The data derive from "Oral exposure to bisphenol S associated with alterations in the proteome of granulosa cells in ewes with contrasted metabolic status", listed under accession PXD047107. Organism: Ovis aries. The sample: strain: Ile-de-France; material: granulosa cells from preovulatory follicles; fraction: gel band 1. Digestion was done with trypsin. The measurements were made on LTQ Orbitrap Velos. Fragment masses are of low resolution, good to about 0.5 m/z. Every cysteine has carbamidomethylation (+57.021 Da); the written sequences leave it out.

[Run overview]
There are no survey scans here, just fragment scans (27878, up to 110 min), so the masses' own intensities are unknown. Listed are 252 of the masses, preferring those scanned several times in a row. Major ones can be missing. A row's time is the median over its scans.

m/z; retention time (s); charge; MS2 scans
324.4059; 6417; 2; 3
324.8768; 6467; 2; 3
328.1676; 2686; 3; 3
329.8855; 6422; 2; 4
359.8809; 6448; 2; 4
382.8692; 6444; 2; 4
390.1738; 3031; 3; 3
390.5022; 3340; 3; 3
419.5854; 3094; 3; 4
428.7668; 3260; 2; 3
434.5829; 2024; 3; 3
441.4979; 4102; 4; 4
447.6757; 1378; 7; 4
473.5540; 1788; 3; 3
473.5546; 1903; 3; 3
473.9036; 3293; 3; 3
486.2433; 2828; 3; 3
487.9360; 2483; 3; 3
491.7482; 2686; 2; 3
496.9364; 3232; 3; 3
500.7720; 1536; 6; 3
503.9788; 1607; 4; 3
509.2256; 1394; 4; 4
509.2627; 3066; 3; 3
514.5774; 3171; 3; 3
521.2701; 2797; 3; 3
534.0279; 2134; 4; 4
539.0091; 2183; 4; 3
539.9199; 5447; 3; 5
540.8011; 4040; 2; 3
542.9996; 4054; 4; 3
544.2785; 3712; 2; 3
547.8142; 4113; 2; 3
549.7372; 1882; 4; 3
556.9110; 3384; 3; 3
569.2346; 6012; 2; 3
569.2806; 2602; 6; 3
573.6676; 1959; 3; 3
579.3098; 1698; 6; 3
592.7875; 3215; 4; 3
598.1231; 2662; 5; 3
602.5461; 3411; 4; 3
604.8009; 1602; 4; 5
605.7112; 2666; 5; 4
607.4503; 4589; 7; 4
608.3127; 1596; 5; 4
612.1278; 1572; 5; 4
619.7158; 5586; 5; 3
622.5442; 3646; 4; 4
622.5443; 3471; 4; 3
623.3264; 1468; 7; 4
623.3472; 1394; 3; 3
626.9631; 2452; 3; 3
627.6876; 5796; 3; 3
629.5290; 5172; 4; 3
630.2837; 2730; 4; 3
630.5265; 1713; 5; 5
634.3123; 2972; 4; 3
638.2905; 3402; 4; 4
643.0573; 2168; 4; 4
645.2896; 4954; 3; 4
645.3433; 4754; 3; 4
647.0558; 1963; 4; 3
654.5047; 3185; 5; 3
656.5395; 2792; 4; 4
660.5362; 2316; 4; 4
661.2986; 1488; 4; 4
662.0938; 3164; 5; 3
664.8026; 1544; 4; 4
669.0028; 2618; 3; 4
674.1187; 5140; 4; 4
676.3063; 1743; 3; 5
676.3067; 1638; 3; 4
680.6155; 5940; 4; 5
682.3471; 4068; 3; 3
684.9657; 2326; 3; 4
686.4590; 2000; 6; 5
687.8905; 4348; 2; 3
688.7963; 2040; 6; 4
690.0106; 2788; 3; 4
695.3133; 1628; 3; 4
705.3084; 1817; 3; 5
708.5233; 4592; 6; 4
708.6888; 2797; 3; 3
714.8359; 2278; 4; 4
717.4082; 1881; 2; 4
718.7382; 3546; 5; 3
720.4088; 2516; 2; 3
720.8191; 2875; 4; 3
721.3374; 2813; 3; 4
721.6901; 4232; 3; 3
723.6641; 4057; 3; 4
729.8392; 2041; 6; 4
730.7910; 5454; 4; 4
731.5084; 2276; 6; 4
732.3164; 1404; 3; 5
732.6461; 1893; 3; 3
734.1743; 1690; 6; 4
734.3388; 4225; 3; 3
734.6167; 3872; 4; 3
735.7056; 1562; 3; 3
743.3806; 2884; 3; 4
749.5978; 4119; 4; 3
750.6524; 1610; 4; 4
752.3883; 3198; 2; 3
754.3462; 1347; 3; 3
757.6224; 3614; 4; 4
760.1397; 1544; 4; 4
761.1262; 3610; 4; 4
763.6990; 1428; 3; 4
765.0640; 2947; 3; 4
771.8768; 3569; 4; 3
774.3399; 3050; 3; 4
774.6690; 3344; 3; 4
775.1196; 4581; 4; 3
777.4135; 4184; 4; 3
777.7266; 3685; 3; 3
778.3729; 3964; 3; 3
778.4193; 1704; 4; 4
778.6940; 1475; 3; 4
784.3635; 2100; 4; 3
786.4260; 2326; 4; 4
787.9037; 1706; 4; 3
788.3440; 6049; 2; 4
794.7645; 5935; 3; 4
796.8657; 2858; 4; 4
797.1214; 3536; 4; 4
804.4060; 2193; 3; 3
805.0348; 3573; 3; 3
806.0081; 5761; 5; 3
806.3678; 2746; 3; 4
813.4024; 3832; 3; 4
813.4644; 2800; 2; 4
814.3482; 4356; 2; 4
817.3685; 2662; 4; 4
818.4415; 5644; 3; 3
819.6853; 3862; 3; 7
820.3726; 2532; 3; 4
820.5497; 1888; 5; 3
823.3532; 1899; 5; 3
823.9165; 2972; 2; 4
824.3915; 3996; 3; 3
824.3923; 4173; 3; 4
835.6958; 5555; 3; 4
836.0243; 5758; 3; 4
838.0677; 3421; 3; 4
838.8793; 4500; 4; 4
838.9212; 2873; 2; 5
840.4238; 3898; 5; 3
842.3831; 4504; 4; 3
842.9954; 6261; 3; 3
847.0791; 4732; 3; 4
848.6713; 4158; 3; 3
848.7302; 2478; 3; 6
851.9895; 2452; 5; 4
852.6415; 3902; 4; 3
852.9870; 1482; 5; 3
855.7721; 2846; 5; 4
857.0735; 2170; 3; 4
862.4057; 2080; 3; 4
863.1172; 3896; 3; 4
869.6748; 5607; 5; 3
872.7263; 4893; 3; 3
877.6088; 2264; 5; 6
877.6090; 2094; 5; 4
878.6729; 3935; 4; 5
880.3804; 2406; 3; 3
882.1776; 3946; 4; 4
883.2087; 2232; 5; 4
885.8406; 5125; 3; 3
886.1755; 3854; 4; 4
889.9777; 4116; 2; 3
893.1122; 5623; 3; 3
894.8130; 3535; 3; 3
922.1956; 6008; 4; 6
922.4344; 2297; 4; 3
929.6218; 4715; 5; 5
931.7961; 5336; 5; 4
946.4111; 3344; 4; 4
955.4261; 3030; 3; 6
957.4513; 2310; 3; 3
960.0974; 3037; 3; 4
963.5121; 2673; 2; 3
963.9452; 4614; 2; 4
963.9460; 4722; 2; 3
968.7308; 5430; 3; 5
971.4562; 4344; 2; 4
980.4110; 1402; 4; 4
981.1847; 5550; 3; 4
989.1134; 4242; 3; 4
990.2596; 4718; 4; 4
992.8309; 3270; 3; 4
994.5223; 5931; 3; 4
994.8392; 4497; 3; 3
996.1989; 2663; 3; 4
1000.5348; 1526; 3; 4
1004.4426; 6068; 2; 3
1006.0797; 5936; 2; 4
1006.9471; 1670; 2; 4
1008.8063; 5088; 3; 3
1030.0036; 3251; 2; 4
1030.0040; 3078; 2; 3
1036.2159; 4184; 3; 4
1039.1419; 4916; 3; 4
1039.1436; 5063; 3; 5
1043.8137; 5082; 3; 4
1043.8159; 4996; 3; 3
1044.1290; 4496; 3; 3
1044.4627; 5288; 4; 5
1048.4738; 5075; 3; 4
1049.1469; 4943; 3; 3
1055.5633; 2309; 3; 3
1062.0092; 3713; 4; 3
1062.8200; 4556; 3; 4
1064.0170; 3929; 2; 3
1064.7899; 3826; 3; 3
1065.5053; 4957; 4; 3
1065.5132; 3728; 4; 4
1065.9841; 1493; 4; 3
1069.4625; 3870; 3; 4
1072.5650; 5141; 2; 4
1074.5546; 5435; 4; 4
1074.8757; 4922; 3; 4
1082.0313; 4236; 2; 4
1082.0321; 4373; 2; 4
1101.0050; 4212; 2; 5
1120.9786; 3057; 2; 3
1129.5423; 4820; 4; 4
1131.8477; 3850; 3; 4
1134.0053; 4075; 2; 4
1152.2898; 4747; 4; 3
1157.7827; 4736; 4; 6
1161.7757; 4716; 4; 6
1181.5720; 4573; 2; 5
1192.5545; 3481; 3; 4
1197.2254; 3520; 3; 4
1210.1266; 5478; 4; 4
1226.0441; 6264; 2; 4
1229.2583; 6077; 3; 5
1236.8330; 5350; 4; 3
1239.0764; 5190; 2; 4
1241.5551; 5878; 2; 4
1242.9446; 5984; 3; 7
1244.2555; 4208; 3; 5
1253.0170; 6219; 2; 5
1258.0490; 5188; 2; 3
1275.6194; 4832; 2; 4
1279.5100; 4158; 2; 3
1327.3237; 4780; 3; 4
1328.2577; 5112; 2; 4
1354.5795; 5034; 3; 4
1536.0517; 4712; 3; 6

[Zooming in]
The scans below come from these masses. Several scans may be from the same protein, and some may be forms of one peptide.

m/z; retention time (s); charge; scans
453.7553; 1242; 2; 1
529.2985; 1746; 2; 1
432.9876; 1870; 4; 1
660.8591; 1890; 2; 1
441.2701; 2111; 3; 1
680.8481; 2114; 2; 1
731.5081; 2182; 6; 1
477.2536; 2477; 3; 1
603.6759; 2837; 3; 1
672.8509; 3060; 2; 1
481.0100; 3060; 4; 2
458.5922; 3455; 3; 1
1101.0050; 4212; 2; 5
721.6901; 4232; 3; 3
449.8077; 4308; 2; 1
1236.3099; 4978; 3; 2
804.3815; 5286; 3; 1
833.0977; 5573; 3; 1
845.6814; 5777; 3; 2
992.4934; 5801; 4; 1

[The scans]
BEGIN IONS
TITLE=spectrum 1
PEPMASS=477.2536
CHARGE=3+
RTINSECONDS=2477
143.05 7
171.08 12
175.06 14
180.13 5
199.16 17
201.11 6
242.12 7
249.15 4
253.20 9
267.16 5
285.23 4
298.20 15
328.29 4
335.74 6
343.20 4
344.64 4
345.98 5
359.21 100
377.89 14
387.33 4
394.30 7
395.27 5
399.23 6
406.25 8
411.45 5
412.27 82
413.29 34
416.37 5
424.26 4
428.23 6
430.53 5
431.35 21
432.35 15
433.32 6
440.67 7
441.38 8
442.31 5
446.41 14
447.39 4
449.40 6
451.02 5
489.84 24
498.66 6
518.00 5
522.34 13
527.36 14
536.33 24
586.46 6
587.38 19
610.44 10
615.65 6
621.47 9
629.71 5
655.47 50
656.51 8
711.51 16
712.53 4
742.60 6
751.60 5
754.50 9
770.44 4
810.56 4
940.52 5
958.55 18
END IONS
Potential peptides: {"GITHIGYTDLPSR": "70%"}
Protein: NAD(P) transhydrogenase, mitochondrial (NNT, W5PFI3), if the peptide is right
Annotated peaks: 143.05: a2; 171.08: b2; 175.06: y1; 180.13: y3(2+); 344.64: y6(2+); 359.21: y3; 522.34: b5; 527.36: b10-18(2+); 536.33: b10(2+); 587.38: y5; 621.47: y11-18(2+); 958.55: b9

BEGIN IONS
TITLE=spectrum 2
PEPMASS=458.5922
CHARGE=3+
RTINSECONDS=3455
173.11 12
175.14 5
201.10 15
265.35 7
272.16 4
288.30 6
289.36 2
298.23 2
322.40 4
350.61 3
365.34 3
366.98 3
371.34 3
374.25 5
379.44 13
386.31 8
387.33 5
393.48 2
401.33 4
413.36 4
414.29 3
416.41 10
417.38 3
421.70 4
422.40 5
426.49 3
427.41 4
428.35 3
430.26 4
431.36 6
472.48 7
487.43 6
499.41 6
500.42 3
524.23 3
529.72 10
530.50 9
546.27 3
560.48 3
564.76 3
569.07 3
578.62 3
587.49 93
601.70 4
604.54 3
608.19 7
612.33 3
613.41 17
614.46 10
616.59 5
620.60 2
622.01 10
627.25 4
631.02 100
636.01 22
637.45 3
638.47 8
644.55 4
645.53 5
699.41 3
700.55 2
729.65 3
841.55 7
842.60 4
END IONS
Potential peptides: {"LSDDTLLEIAKR": "99%"}
Protein: Hexokinase-2 (JEQ12_014131, A0A6P3YGR8)
Annotated peaks: 173.11: a2; 175.14: y1; 201.10: b2; 374.25: y3; 386.31: y10-18(3+) or y10-17(3+); 431.36: b4; 487.43: y4; 529.72: y9(2+); 587.49: y10(2+); 616.59: y5; 622.01: y11-18(2+); 631.02: y11(2+); 645.53: b6; 729.65: y6

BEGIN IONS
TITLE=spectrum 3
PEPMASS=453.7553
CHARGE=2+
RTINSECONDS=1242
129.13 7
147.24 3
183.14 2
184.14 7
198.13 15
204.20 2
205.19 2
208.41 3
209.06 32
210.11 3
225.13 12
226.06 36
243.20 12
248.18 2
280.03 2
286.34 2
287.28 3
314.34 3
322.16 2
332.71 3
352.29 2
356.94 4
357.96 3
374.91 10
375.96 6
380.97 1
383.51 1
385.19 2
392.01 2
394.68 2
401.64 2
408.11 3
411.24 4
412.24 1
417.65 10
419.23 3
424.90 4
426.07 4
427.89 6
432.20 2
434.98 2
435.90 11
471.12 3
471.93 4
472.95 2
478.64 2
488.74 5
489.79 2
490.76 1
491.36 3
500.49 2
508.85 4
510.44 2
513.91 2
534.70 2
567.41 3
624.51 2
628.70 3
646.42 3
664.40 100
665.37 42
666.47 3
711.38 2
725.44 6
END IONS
Potential peptides: {"NKPGVYTK": "90%"}
Protein: Serine protease 1 (PRSS1, P00760, Bos taurus), a common contaminant
Annotated peaks: 129.13: y1-18; 147.24: y1; 225.13: b2-18; 226.06: b2-17; 243.20: b2; 332.71: y6(2+); 411.24: y3; 412.24: y3 13C; 567.41: y5; 646.42: y6-18; 664.40: y6; 665.37: y6 13C

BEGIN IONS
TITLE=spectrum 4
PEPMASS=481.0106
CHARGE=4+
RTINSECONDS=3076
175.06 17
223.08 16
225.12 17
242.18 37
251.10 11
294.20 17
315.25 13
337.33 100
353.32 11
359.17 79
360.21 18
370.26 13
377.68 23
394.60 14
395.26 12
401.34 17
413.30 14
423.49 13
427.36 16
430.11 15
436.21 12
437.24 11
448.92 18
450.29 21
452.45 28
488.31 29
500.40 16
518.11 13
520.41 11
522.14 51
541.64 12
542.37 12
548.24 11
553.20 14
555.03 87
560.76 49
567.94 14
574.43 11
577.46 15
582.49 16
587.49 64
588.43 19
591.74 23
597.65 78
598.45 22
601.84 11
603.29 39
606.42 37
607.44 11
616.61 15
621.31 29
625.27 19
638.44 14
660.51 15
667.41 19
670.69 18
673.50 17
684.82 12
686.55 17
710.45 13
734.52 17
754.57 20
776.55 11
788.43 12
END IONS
Potential peptides: {"IQQLVKEFFNGKEPSR isolated at M+1": "90%"}
Protein: Endoplasmic reticulum chaperone BIP (JEQ12_013547, A0A6P3EAN0)
Annotated peaks: 175.06: y1; 242.18: b2; 337.33: y6(2+); 359.17: y3; 360.21: y3 13C; 370.26: b3; 488.31: y4; 541.64: y9(2+); 560.76: y14(3+); 582.49: b5; 603.29: y15(3+); 673.50: y6; 710.45: b6

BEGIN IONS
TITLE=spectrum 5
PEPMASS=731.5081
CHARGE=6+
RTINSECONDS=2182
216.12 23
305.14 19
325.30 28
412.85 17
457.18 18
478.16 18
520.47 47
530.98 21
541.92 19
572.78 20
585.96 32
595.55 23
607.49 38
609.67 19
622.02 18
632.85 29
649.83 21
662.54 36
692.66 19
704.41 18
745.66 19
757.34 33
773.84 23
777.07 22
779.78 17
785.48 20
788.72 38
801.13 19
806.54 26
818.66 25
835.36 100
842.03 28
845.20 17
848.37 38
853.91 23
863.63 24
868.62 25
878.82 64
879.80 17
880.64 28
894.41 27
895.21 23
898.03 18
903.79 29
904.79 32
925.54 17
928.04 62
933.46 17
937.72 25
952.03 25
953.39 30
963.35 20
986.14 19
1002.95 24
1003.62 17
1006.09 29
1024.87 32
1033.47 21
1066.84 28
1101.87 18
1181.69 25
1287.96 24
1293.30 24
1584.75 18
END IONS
Potential peptides: unknown

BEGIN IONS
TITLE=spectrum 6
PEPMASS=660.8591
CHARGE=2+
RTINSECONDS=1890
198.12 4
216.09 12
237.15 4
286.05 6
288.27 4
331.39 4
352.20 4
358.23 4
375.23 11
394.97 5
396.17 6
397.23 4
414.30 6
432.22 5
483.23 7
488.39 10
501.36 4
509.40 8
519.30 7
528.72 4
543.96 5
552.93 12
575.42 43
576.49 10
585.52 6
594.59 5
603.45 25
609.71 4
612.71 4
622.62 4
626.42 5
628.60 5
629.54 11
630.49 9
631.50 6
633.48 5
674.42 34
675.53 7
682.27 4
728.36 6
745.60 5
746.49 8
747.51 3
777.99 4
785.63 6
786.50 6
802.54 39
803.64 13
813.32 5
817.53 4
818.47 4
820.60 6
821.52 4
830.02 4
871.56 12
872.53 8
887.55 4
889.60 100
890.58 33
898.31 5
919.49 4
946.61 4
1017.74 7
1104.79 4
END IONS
Potential peptides: {"DTSKSQVSLSLR": "99%"}
Protein: a variant or close relative of Uncharacterized protein (A0AC11EC86)
Annotated peaks: 288.27: y2; 358.23: y3-17; 375.23: y3; 414.30: b4-18; 432.22: b4; 488.39: y4; 501.36: b5-18; 509.40: y9(2+); 519.30: b5; 552.93: y10(2+); 575.42: y5; 576.49: y5 13C; 603.45: y11(2+); 674.42: y6; 675.53: y6 13C; 728.36: b7-18; 746.49: b7; 747.51: b7 13C; 802.54: y7; 803.64: y7 13C; 871.56: y8-18; 889.60: y8; 890.58: y8 13C; 946.61: b9; 1017.74: y9; 1104.79: y10

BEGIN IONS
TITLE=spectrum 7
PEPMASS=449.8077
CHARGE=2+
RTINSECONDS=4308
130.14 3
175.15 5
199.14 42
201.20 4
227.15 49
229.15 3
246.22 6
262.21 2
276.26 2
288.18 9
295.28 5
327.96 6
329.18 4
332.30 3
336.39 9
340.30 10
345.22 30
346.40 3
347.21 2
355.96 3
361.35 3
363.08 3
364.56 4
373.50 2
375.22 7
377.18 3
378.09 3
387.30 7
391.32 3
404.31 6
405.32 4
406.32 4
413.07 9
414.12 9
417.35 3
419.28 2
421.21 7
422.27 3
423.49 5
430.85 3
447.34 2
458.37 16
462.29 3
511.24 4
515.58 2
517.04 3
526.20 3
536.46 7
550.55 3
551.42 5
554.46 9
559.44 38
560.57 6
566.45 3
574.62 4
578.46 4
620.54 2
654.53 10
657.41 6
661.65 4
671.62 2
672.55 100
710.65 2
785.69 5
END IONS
Potential peptides: {"ILLTLGLR": "99%"}
Protein: DBC1/CARP1 catalytically inactive NUDIX hydrolase domain-containing protein (JEQ12_008952, A0A836AMM3)
Annotated peaks: 175.15: y1; 199.14: a2; 227.15: b2; 288.18: y2; 340.30: b3; 345.22: y3; 458.37: y4; 536.46: b5-18; 554.46: b5; 559.44: y5; 560.57: y5 13C; 654.53: y6-18; 672.55: y6

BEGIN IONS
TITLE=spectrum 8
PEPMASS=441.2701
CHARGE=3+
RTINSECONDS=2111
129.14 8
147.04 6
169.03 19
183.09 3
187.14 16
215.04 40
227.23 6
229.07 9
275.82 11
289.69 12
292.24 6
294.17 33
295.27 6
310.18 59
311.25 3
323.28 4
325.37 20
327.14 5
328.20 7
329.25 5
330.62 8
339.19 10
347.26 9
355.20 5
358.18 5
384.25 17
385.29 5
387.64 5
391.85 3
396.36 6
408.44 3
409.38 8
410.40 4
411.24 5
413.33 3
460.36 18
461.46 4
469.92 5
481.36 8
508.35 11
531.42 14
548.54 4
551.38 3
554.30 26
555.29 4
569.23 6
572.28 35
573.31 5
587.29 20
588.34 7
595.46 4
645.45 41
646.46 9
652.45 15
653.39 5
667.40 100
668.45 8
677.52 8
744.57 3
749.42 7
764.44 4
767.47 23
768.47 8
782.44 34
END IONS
Potential peptides: {"LRNPPVNAISIK": "99%"}
Protein: Enoyl-CoA hydratase and 3-hydroxyacyl CoA dehydrogenase (EHHADH, A0AC11ARK8)
Annotated peaks: 129.14: y1-18; 289.69: b5(2+); 323.28: y6(2+); 339.19: b6(2+); 347.26: y3; 384.25: b3; 385.29: b3 13C; 396.36: b7(2+); 460.36: y4; 461.46: y4 13C; 469.92: y9(2+); 481.36: b4; 531.42: y5; 645.45: y6; 646.46: y6 13C; 677.52: b6; 744.57: y7

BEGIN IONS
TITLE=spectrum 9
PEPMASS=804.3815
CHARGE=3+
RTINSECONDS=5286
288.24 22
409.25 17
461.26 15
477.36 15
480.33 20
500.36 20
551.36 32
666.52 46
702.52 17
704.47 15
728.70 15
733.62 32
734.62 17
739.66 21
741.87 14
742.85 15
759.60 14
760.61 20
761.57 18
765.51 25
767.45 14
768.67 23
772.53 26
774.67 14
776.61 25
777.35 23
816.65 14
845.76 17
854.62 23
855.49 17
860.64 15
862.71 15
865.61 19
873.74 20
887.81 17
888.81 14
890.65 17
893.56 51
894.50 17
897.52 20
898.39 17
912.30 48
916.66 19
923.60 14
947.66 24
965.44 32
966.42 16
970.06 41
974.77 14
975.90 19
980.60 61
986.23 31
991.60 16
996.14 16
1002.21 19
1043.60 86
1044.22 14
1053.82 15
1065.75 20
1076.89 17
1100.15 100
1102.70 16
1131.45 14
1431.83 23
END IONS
Potential peptides: {"VLIFDDSFEHEVWQDAASFR": "99%"}
Protein: Aspartyl/asparaginyl beta-hydroxylase (JEQ12_019319, A0A836A166)
Annotated peaks: 409.25: y3; 480.33: y4; 551.36: y5; 666.52: y6; 772.53: b7-18; 873.74: b14(2+); 912.30: y15(2+); 970.06: y16(2+); 980.60: y8; 1002.21: b17(2+); 1043.60: y17(2+); 1100.15: y18(2+); 1431.83: b12

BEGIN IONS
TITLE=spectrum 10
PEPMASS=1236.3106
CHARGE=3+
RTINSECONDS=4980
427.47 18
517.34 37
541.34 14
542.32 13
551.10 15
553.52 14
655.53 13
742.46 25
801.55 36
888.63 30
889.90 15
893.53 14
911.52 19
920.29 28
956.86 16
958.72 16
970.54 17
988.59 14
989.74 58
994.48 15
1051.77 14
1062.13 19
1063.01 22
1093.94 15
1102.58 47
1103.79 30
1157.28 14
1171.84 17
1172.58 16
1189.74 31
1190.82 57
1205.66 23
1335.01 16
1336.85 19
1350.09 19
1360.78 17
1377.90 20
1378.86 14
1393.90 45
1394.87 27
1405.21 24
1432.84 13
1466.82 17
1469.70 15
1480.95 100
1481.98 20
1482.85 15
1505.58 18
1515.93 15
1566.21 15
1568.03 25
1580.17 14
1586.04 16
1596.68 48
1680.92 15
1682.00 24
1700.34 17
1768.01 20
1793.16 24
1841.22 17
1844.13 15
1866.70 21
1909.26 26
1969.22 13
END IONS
Potential peptides: {"LQESGPSLVKPSQTLSLTCTVSGFSLTSNAVGWVR": "90%"}
Protein: Uncharacterized protein (A0AC11EC86)
Annotated peaks: 517.34: y4; 801.55: y7; 888.63: y8; 893.53: b9-18; 911.52: b9; 989.74: y9; 1102.58: y10; 1189.74: y11; 1205.66: b12-18; 1335.01: y25(2+); 1336.85: y12; 1393.90: y13; 1394.87: y13 13C; 1480.95: y14; 1481.98: y14 13C; 1580.17: y15; 1680.92: y16

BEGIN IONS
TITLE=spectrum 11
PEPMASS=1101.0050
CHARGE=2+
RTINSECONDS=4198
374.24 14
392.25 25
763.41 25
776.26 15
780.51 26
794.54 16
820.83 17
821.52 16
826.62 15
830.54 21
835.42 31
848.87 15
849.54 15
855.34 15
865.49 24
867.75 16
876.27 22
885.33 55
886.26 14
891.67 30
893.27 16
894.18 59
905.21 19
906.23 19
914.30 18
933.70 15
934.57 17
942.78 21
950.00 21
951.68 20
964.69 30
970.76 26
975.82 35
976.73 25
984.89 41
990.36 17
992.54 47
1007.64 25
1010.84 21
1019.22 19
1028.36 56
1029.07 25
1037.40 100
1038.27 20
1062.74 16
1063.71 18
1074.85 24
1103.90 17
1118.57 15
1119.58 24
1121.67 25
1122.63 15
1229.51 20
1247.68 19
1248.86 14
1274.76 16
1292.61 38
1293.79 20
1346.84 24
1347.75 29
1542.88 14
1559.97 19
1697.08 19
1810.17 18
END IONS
Potential peptides: unidentified

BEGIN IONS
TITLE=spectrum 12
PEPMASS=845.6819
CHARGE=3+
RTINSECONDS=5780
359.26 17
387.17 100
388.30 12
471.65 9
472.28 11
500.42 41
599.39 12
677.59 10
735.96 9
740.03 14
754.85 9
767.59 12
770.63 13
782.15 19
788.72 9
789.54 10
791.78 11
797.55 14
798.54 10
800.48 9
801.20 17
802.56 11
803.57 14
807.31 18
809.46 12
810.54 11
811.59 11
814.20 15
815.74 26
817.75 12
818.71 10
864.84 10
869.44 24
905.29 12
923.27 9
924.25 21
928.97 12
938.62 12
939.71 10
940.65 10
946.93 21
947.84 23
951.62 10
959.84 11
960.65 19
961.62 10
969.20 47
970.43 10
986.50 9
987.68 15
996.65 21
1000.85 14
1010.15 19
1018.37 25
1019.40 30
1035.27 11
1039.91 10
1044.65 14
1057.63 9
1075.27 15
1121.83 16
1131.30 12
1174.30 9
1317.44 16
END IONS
Potential peptides: {"QGAEDADSGNESRSGGEDTHVCEK": "90%"}
Protein: Spalt like transcription factor 3 (SALL3, A0AC11D1R0)
Annotated peaks: 387.17: y6(2+); 1000.85: b20(2+); 1317.44: b13

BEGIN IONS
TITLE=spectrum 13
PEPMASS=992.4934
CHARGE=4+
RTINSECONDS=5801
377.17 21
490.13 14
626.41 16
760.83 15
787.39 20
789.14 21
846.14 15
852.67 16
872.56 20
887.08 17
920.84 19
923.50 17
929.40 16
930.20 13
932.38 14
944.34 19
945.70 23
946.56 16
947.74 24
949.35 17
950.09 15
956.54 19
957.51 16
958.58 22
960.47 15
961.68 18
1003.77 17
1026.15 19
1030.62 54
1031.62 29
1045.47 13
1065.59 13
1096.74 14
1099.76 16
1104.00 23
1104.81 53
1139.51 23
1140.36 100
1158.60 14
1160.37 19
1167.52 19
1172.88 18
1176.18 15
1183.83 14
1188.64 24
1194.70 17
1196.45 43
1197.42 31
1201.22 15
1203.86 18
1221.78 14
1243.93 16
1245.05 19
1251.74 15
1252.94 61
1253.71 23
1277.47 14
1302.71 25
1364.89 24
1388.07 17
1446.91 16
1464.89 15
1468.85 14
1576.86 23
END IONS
Potential peptides: {"ASVMLEHDPQYAVILAFDVRIERDAQEMADSLGVR plus a sodium ion in place of a proton (+21.982 Da), site not determined": "40%"}
Protein: Eukaryotic translation initiation factor 5B (EIF5B, A0AC11BJI8), if the peptide is right
Annotated peaks: 789.14: b14(2+) or y14(2+); 945.70: b17-18(2+); 960.47: y9-17; 1030.62: y18(2+); 1104.00: y19(2+); 1139.51: y20(2+) or b20(2+); 1158.60: y11-18; 1196.45: b21(2+) or y21(2+); 1251.74: b22-18(2+); 1252.94: y22(2+); 1576.86: y14 or b14

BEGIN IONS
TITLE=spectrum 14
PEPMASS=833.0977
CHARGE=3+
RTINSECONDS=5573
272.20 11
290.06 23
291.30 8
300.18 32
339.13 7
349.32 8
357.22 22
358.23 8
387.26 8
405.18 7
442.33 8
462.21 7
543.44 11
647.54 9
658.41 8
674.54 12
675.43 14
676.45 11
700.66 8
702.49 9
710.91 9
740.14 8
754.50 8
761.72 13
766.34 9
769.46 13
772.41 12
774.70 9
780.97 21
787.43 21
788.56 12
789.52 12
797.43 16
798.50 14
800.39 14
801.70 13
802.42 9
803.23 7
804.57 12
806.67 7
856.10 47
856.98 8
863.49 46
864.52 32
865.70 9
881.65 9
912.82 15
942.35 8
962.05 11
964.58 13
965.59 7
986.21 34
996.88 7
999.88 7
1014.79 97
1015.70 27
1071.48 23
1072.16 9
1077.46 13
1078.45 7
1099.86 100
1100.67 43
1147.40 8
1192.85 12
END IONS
Potential peptides: unknown

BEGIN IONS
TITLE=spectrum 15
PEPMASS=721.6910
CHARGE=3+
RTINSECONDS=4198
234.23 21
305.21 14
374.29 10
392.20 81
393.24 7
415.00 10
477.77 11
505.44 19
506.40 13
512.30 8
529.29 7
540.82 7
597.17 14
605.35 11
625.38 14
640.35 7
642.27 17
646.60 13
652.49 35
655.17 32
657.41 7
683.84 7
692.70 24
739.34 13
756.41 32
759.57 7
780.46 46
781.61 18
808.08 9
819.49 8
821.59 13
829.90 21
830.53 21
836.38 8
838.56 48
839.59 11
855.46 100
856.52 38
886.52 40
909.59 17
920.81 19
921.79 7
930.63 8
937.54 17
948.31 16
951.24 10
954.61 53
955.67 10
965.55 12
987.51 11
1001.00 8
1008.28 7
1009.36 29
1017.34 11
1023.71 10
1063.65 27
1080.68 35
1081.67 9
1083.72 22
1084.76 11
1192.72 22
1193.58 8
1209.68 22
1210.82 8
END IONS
Potential peptides: {"LGEDNINVVEGNEQFISASK": "99%"}
Protein: Serine protease 1 (PRSS1, P00760, Bos taurus), a common contaminant
Annotated peaks: 234.23: y2; 305.21: y3; 374.29: y4-18; 392.20: y4; 393.24: y4 13C; 505.44: y5; 512.30: b5-17 or y9(2+); 529.29: b5; 540.82: y10(2+); 605.35: y11(2+); 625.38: b6-17; 642.27: b6; 652.49: y6; 655.17: y12(2+); 692.70: b13(2+); 756.41: b7 or b14(2+); 780.46: y7; 781.61: y7 13C; 829.90: b15(2+); 855.46: b8; 856.52: b8 13C; 886.52: b16(2+); 909.59: y8; 937.54: b9-17; 954.61: b9; 955.67: b9 13C; 965.55: b18(2+); 1009.36: b19(2+); 1023.71: y9; 1063.65: y10-17; 1080.68: y10; 1081.67: y10 13C; 1083.72: b10; 1084.76: b10 13C; 1209.68: y11; 1210.82: y11 13C

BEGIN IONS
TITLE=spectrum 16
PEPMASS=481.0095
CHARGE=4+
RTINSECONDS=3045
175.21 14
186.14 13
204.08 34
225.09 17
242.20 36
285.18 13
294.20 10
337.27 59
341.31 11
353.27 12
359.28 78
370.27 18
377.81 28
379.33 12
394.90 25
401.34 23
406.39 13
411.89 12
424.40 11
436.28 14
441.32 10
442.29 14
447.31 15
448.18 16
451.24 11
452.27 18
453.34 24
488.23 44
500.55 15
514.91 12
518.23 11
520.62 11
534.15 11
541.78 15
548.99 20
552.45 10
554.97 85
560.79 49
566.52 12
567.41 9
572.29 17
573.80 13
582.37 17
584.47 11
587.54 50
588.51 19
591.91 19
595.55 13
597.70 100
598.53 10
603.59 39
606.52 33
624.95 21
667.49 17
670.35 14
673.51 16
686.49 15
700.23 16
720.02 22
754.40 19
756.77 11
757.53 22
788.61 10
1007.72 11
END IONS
Potential peptides: {"LIVSSSSQAPVIYQWSR": "45%"}
Protein: Leucine rich repeat LGI family member 3 (LGI3, A0AC11CDJ4), if the peptide is right
Annotated peaks: 175.21: y1; 448.18: y3; 560.79: y9(2+); 587.54: b6; 588.51: b6 13C; 591.91: b12(2+); 673.51: b13(2+)

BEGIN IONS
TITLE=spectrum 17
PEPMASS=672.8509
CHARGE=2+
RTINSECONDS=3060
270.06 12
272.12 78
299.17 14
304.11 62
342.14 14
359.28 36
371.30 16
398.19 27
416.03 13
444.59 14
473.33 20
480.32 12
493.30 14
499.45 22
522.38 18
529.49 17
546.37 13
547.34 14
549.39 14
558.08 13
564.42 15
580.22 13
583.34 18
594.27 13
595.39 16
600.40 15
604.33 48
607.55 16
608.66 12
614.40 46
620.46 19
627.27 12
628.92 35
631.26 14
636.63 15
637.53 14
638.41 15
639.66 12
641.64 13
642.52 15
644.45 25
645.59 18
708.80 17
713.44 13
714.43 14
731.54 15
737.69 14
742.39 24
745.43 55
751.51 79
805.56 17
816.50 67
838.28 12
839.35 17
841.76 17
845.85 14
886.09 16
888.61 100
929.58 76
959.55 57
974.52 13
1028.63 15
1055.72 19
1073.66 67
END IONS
Potential peptides: {"NTTVLAMDQVPR": "99%"}
Protein: NAD(P) transhydrogenase, mitochondrial (NNT, W5PFI3)
Annotated peaks: 272.12: y2; 299.17: b3-18; 371.30: y3; 398.19: b4-18; 499.45: y4; 529.49: b5; 583.34: b6-17; 600.40: b6; 614.40: y5; 713.44: b7-18; 714.43: b7-17; 731.54: b7; 745.43: y6; 816.50: y7; 929.58: y8; 974.52: b9; 1028.63: y9; 1073.66: b10

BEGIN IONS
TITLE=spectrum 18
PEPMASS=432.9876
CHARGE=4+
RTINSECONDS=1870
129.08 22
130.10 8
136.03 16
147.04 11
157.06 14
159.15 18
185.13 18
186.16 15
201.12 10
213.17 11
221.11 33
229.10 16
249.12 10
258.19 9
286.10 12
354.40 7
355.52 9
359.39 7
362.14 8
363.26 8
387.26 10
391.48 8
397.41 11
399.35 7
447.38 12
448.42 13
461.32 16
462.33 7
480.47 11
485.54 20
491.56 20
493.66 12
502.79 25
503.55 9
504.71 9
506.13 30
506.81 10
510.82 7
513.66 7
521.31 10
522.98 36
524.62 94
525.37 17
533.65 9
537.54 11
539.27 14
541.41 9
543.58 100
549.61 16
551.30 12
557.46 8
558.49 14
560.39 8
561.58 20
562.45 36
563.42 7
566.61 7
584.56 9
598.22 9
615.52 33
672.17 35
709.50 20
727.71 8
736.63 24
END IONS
Potential peptides: {"TGVELGKPTHFTVNTK": "99%"}
Protein: Filamin A (FLNA, A0AC11E040)
Annotated peaks: 147.04: y1; 159.15: b2; 258.19: b3; 359.39: a4; 362.14: y3; 387.26: b4; 461.32: y4; 510.82: b10(2+); 522.98: y9(2+); 524.62: y14(3+); 543.58: y15(3+); 557.46: b6; 562.45: y5; 563.42: y5 13C; 584.56: b11(2+); 615.52: y11(2+); 672.17: y12(2+); 709.50: y6; 736.63: y13(2+)

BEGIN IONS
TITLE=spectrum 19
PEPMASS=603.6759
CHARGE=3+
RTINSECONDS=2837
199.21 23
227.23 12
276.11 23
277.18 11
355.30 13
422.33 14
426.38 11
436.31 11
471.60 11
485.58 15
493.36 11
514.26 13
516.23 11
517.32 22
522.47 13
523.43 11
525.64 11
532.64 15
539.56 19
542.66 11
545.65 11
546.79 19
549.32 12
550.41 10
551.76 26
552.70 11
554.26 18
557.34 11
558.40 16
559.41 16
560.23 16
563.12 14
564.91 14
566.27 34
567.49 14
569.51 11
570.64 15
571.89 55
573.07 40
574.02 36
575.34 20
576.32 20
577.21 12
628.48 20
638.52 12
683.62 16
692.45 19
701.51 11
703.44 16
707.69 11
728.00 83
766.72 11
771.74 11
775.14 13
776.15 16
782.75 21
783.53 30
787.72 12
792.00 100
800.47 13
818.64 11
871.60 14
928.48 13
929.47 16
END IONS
Potential peptides: {"LLQAQGVEVPSKDSLPK": "99%"}
Protein: Eukaryotic translation initiation factor 5B (EIF5B, A0AC11BJI8)
Annotated peaks: 199.21: a2; 227.23: b2; 355.30: b3; 436.31: y8(2+); 554.26: b5; 566.27: y16(3+); 628.48: y12(2+); 683.62: b13(2+) or y13-18(2+); 692.45: y13(2+) or b7-18; 728.00: y14(2+); 792.00: y15(2+); 871.60: y8

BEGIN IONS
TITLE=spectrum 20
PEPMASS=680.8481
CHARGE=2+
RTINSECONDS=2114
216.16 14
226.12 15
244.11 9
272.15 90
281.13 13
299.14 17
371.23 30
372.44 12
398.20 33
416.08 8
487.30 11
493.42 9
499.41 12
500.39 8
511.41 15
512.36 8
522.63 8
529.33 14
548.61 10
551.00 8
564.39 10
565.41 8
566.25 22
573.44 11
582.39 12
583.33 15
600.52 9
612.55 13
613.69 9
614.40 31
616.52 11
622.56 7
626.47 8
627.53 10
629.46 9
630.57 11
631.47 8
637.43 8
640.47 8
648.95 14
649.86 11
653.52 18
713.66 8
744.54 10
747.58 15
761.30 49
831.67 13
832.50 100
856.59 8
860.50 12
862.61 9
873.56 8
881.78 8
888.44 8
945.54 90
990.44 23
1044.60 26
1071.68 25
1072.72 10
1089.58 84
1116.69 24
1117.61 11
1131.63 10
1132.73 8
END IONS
Against scan 17, this peptide measures about 15.99 Da heavier. Recurring here: scan 17's b5, b6, y2, y3, y4 and y5. Moved by the same mass: scan 17's b9 to 990.44, b10 to 1089.58, y6 to 761.30, y7 to 832.50, y8 to 945.54.
Potential peptides: {"NTTVLAM(ox)DQVPR": "99%"}
Protein: NAD(P) transhydrogenase, mitochondrial (NNT, W5PFI3)
Annotated peaks: 216.16: b2; 272.15: y2; 299.14: b3-18; 371.23: y3; 398.20: b4-18; 499.41: y4; 511.41: b5-18; 529.33: b5; 573.44: y10(2+); 582.39: b6-18; 583.33: b6-17; 600.52: b6; 614.40: y5; 761.30: y6; 832.50: y7; 945.54: y8; 990.44: b9; 1044.60: y9; 1089.58: b10

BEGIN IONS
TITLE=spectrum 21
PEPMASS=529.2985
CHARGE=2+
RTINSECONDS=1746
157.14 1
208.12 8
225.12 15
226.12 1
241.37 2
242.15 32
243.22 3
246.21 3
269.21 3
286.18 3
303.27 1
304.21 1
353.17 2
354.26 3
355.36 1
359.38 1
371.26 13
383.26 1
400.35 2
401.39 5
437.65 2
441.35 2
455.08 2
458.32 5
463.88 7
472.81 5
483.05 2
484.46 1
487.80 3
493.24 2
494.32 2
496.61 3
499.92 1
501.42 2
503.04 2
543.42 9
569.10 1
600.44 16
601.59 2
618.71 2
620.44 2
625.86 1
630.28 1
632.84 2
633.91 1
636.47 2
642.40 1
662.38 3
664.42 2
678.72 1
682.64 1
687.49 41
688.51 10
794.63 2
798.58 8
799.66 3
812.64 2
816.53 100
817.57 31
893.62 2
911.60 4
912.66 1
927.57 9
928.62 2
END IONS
Potential peptides: {"LQESGPSLVK": "99%"}
Protein: Uncharacterized protein (A0AC11EC86)
Annotated peaks: 225.12: b2-17; 242.15: b2; 246.21: y2; 354.26: b3-17; 371.26: b3; 458.32: b4; 463.88: y9-18(2+); 472.81: y9(2+); 543.42: y5; 600.44: y6; 601.59: y6 13C; 687.49: y7; 688.51: y7 13C; 798.58: y8-18; 799.66: y8-18 13C; 816.53: y8; 817.57: y8 13C; 911.60: b9; 912.66: b9 13C; 927.57: y9-17; 928.62: y9-17 13C

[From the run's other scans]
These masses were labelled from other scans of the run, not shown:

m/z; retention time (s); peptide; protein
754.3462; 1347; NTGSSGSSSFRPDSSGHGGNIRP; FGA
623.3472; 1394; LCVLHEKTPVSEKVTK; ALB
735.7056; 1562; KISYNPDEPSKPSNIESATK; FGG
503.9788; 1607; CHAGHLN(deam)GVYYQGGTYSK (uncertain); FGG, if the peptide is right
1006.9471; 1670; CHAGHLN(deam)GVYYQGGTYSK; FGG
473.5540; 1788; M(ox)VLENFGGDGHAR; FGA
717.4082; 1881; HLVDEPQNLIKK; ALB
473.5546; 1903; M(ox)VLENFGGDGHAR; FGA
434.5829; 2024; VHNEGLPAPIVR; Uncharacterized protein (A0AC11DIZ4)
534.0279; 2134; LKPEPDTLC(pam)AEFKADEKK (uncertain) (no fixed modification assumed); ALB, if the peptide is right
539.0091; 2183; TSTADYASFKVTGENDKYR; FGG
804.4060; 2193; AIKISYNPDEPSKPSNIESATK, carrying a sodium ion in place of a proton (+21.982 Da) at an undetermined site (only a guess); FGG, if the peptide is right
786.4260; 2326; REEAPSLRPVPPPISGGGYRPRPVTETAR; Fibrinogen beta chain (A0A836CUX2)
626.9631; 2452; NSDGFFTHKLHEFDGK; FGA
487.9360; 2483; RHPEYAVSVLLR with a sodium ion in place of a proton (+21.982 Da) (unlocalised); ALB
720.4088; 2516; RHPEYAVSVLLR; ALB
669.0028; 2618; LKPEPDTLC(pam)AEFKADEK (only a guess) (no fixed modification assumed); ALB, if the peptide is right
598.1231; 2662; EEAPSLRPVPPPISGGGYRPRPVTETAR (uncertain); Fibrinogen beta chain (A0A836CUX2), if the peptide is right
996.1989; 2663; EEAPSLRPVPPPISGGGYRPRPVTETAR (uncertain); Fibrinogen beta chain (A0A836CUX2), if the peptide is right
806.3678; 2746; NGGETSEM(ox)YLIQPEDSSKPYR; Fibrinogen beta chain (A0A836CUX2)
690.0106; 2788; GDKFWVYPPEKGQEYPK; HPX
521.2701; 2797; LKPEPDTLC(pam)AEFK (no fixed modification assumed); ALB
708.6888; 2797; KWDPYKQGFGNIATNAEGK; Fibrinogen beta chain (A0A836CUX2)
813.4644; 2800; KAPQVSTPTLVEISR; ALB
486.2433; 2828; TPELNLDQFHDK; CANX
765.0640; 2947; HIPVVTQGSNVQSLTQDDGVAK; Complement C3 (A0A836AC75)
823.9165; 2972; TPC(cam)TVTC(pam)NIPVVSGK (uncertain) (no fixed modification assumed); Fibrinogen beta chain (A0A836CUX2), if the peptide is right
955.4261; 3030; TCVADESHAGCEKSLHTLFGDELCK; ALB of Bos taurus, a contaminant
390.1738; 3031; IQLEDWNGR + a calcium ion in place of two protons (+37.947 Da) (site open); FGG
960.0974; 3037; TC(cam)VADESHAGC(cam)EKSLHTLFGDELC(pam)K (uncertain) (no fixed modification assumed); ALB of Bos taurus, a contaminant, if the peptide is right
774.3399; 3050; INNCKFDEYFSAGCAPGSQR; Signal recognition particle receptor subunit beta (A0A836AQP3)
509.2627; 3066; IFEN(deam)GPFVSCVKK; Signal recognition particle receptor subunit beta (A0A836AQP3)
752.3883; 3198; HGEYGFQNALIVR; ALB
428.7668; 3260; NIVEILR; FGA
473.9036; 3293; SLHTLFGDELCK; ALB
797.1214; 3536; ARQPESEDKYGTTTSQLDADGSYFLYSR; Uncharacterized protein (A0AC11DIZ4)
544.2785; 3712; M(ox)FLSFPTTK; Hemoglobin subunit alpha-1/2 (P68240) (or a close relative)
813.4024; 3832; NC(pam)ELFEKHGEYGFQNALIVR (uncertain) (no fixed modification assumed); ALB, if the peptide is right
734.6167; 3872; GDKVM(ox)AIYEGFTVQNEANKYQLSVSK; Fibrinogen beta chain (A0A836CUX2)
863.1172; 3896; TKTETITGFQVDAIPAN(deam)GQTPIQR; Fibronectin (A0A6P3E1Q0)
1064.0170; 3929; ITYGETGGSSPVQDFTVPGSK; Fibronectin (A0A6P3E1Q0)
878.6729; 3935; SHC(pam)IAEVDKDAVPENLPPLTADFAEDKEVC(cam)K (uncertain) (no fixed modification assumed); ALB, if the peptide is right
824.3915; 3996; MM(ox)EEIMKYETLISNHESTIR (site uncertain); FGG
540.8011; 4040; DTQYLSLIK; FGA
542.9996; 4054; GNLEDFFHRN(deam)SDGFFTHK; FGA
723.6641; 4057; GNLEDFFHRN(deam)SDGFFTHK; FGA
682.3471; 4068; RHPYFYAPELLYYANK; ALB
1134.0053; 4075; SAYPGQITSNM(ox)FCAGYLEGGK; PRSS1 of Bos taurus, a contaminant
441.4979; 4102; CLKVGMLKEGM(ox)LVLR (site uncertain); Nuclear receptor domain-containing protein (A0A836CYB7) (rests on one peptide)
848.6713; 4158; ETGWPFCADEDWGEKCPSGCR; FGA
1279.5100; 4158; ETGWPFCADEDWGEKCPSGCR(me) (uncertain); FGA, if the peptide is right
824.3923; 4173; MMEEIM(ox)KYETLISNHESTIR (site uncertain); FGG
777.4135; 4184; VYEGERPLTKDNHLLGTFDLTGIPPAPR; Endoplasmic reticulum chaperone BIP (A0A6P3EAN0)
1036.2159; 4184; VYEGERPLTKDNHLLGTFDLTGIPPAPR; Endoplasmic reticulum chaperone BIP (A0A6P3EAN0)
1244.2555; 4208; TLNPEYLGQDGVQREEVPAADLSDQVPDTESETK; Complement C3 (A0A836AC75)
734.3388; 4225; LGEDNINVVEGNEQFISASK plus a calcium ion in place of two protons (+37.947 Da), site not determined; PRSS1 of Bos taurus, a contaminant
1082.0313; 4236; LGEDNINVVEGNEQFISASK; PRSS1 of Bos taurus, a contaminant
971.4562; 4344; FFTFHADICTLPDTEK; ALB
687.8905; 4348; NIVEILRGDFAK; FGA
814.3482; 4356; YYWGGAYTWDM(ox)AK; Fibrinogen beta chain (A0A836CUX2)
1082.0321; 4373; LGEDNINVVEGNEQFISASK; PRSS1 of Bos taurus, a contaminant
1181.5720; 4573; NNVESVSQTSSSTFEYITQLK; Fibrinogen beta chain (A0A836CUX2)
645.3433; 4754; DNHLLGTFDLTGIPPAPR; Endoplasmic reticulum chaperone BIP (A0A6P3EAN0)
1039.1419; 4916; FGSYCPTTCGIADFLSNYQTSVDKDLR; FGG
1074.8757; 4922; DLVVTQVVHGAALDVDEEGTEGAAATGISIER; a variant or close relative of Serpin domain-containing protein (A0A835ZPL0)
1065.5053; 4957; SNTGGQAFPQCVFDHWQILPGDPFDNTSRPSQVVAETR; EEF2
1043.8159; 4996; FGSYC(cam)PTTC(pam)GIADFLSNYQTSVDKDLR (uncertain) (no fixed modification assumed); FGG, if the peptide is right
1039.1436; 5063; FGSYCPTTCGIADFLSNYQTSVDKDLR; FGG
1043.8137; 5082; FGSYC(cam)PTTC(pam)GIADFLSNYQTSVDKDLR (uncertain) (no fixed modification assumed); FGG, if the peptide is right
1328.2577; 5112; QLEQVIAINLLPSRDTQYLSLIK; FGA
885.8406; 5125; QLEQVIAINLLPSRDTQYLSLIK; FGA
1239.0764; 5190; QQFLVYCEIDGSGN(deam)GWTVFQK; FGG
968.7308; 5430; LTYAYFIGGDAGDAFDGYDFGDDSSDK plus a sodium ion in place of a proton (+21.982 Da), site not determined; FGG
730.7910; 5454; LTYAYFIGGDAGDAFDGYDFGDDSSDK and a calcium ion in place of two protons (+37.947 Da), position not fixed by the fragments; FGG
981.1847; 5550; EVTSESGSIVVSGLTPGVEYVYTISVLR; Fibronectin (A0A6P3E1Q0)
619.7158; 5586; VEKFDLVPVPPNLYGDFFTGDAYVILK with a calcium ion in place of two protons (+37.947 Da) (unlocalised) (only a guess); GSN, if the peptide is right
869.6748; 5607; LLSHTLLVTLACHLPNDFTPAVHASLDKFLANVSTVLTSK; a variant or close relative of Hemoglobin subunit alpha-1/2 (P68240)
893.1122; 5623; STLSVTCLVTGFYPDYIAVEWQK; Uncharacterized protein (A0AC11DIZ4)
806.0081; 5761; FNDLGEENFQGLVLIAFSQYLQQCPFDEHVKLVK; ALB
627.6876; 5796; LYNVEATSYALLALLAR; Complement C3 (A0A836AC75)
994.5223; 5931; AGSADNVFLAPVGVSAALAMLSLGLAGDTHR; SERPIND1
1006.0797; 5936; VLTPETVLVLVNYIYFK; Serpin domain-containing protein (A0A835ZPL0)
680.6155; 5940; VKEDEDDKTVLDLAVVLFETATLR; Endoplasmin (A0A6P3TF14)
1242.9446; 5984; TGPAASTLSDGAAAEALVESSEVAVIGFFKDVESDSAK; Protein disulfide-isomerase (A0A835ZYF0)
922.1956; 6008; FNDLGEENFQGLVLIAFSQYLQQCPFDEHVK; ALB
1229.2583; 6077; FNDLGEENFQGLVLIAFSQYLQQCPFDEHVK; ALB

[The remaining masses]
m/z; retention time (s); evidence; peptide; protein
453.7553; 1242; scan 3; NKPGVYTK; PRSS1 of Bos taurus, a contaminant
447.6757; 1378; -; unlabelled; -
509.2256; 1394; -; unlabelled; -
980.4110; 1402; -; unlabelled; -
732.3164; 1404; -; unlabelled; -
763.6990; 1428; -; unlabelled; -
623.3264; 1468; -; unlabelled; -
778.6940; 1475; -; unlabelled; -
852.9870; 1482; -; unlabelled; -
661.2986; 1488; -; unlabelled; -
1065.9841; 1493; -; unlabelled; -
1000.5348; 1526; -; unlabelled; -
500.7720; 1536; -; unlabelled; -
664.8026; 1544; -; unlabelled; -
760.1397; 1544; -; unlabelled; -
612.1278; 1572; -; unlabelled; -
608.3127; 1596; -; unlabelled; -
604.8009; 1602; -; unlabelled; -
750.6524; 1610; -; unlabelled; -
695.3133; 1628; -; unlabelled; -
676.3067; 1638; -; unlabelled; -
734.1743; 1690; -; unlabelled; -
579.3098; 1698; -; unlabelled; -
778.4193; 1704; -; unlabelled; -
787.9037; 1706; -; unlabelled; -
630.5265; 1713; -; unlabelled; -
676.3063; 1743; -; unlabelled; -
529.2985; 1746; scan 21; LQESGPSLVK; Uncharacterized protein (A0AC11EC86)
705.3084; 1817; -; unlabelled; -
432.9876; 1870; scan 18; TGVELGKPTHFTVNTK; FLNA
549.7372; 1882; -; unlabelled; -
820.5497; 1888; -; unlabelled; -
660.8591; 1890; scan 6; DTSKSQVSLSLR; a variant or close relative of Uncharacterized protein (A0AC11EC86)
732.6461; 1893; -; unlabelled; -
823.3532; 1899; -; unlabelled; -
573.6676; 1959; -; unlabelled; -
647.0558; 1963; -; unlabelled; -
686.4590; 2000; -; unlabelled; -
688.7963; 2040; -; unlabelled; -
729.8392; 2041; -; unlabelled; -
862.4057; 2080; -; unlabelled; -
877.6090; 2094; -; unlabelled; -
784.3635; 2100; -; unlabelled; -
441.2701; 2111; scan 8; LRNPPVNAISIK; EHHADH
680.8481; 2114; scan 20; NTTVLAM(ox)DQVPR; NNT
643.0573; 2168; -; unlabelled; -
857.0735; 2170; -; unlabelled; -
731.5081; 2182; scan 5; unlabelled; -
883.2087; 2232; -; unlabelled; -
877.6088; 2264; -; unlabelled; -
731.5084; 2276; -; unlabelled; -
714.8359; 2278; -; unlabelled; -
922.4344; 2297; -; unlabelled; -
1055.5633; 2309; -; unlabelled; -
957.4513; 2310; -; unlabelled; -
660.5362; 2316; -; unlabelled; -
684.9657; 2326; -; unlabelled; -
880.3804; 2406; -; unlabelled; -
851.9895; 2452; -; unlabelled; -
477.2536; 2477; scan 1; GITHIGYTDLPSR (uncertain); NNT, if the peptide is right
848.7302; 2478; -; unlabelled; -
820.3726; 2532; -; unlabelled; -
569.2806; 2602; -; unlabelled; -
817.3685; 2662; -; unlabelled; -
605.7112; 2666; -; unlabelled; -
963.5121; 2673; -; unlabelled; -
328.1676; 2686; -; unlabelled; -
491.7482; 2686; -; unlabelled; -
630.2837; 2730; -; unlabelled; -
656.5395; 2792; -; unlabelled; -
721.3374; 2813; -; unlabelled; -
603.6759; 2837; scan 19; LLQAQGVEVPSKDSLPK; EIF5B
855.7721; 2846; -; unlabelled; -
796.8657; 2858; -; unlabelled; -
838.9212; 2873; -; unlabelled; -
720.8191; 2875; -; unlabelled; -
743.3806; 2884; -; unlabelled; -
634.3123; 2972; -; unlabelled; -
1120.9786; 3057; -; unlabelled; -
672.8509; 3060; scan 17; NTTVLAMDQVPR; NNT
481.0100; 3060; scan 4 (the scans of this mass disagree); IQQLVKEFFNGKEPSR isolated at M+1; Endoplasmic reticulum chaperone BIP (A0A6P3EAN0)
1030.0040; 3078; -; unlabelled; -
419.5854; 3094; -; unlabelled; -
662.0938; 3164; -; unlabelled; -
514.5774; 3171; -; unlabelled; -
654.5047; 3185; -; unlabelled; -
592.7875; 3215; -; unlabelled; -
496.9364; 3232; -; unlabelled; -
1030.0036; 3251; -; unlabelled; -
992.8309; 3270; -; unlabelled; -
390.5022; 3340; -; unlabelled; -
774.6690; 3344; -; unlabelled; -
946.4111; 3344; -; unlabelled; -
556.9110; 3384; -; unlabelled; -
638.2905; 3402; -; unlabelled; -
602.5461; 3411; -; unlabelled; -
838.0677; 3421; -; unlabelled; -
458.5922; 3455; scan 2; LSDDTLLEIAKR; Hexokinase-2 (A0A6P3YGR8)
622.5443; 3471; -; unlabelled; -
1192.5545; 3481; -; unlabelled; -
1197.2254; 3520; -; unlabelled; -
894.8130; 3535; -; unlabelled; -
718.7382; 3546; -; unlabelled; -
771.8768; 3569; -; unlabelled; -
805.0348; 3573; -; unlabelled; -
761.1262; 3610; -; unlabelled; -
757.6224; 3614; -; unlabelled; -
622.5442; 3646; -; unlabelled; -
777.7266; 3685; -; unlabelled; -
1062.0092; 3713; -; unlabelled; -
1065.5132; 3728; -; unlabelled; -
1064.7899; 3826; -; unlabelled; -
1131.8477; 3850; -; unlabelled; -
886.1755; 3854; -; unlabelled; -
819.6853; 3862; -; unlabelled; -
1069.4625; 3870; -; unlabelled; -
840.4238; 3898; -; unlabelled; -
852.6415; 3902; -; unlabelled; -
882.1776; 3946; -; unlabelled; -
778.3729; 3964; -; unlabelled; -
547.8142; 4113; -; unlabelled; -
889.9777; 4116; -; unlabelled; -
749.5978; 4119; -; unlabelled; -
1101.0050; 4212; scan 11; unlabelled; -
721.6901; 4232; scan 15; LGEDNINVVEGNEQFISASK; PRSS1 of Bos taurus, a contaminant
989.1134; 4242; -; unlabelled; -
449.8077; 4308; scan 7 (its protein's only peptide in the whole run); ILLTLGLR; DBC1/CARP1 catalytically inactive NUDIX hydrolase domain-containing protein (A0A836AMM3) (rests on one peptide)
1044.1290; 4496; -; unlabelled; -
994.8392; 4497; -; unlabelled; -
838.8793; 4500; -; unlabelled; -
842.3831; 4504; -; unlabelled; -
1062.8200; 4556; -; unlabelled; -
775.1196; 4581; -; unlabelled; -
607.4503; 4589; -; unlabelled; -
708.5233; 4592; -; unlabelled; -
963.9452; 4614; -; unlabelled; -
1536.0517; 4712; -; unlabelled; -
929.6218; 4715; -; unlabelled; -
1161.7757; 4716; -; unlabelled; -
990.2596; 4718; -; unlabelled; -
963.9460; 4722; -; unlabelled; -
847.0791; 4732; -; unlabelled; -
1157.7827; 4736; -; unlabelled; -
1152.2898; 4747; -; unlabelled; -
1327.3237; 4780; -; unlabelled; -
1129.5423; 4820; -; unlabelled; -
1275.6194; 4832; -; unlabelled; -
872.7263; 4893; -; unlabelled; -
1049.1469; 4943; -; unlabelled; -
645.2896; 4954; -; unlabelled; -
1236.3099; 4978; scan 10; LQESGPSLVKPSQTLSLTCTVSGFSLTSNAVGWVR; Uncharacterized protein (A0AC11EC86)
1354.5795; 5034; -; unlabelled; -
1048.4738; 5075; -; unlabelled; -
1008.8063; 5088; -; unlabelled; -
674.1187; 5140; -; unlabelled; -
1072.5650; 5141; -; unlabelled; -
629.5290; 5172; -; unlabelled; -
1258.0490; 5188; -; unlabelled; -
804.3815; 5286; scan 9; VLIFDDSFEHEVWQDAASFR; Aspartyl/asparaginyl beta-hydroxylase (A0A836A166)
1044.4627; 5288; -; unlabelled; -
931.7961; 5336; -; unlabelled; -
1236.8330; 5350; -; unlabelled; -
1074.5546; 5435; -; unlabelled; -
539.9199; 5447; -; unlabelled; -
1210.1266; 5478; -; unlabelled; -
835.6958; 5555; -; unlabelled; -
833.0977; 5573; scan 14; unlabelled; -
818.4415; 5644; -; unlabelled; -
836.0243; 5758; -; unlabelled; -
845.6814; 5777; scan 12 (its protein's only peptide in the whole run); QGAEDADSGNESRSGGEDTHVCEK; SALL3 (rests on one peptide)
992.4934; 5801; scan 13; ASVMLEHDPQYAVILAFDVRIERDAQEMADSLGVR with a sodium ion in place of a proton (+21.982 Da); the site is not settled (only a guess); EIF5B, if the peptide is right
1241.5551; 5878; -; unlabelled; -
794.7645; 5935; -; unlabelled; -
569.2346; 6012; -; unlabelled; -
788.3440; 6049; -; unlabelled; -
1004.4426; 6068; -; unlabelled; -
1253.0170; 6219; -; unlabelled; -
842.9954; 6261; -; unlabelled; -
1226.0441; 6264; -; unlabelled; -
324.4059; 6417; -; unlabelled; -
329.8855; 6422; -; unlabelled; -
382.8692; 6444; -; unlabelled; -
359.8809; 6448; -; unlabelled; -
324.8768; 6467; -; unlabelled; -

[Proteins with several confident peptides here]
- Scans 3 and 15: 2 peptides of Serine protease 1 (PRSS1, P00760, Bos taurus), a common contaminant. These scans cover residues 73-92 and 224-231 of its 246 residues.
- Scans 6, 10 and 21: 3 peptides of Uncharacterized protein (A0AC11EC86) or of its close relatives.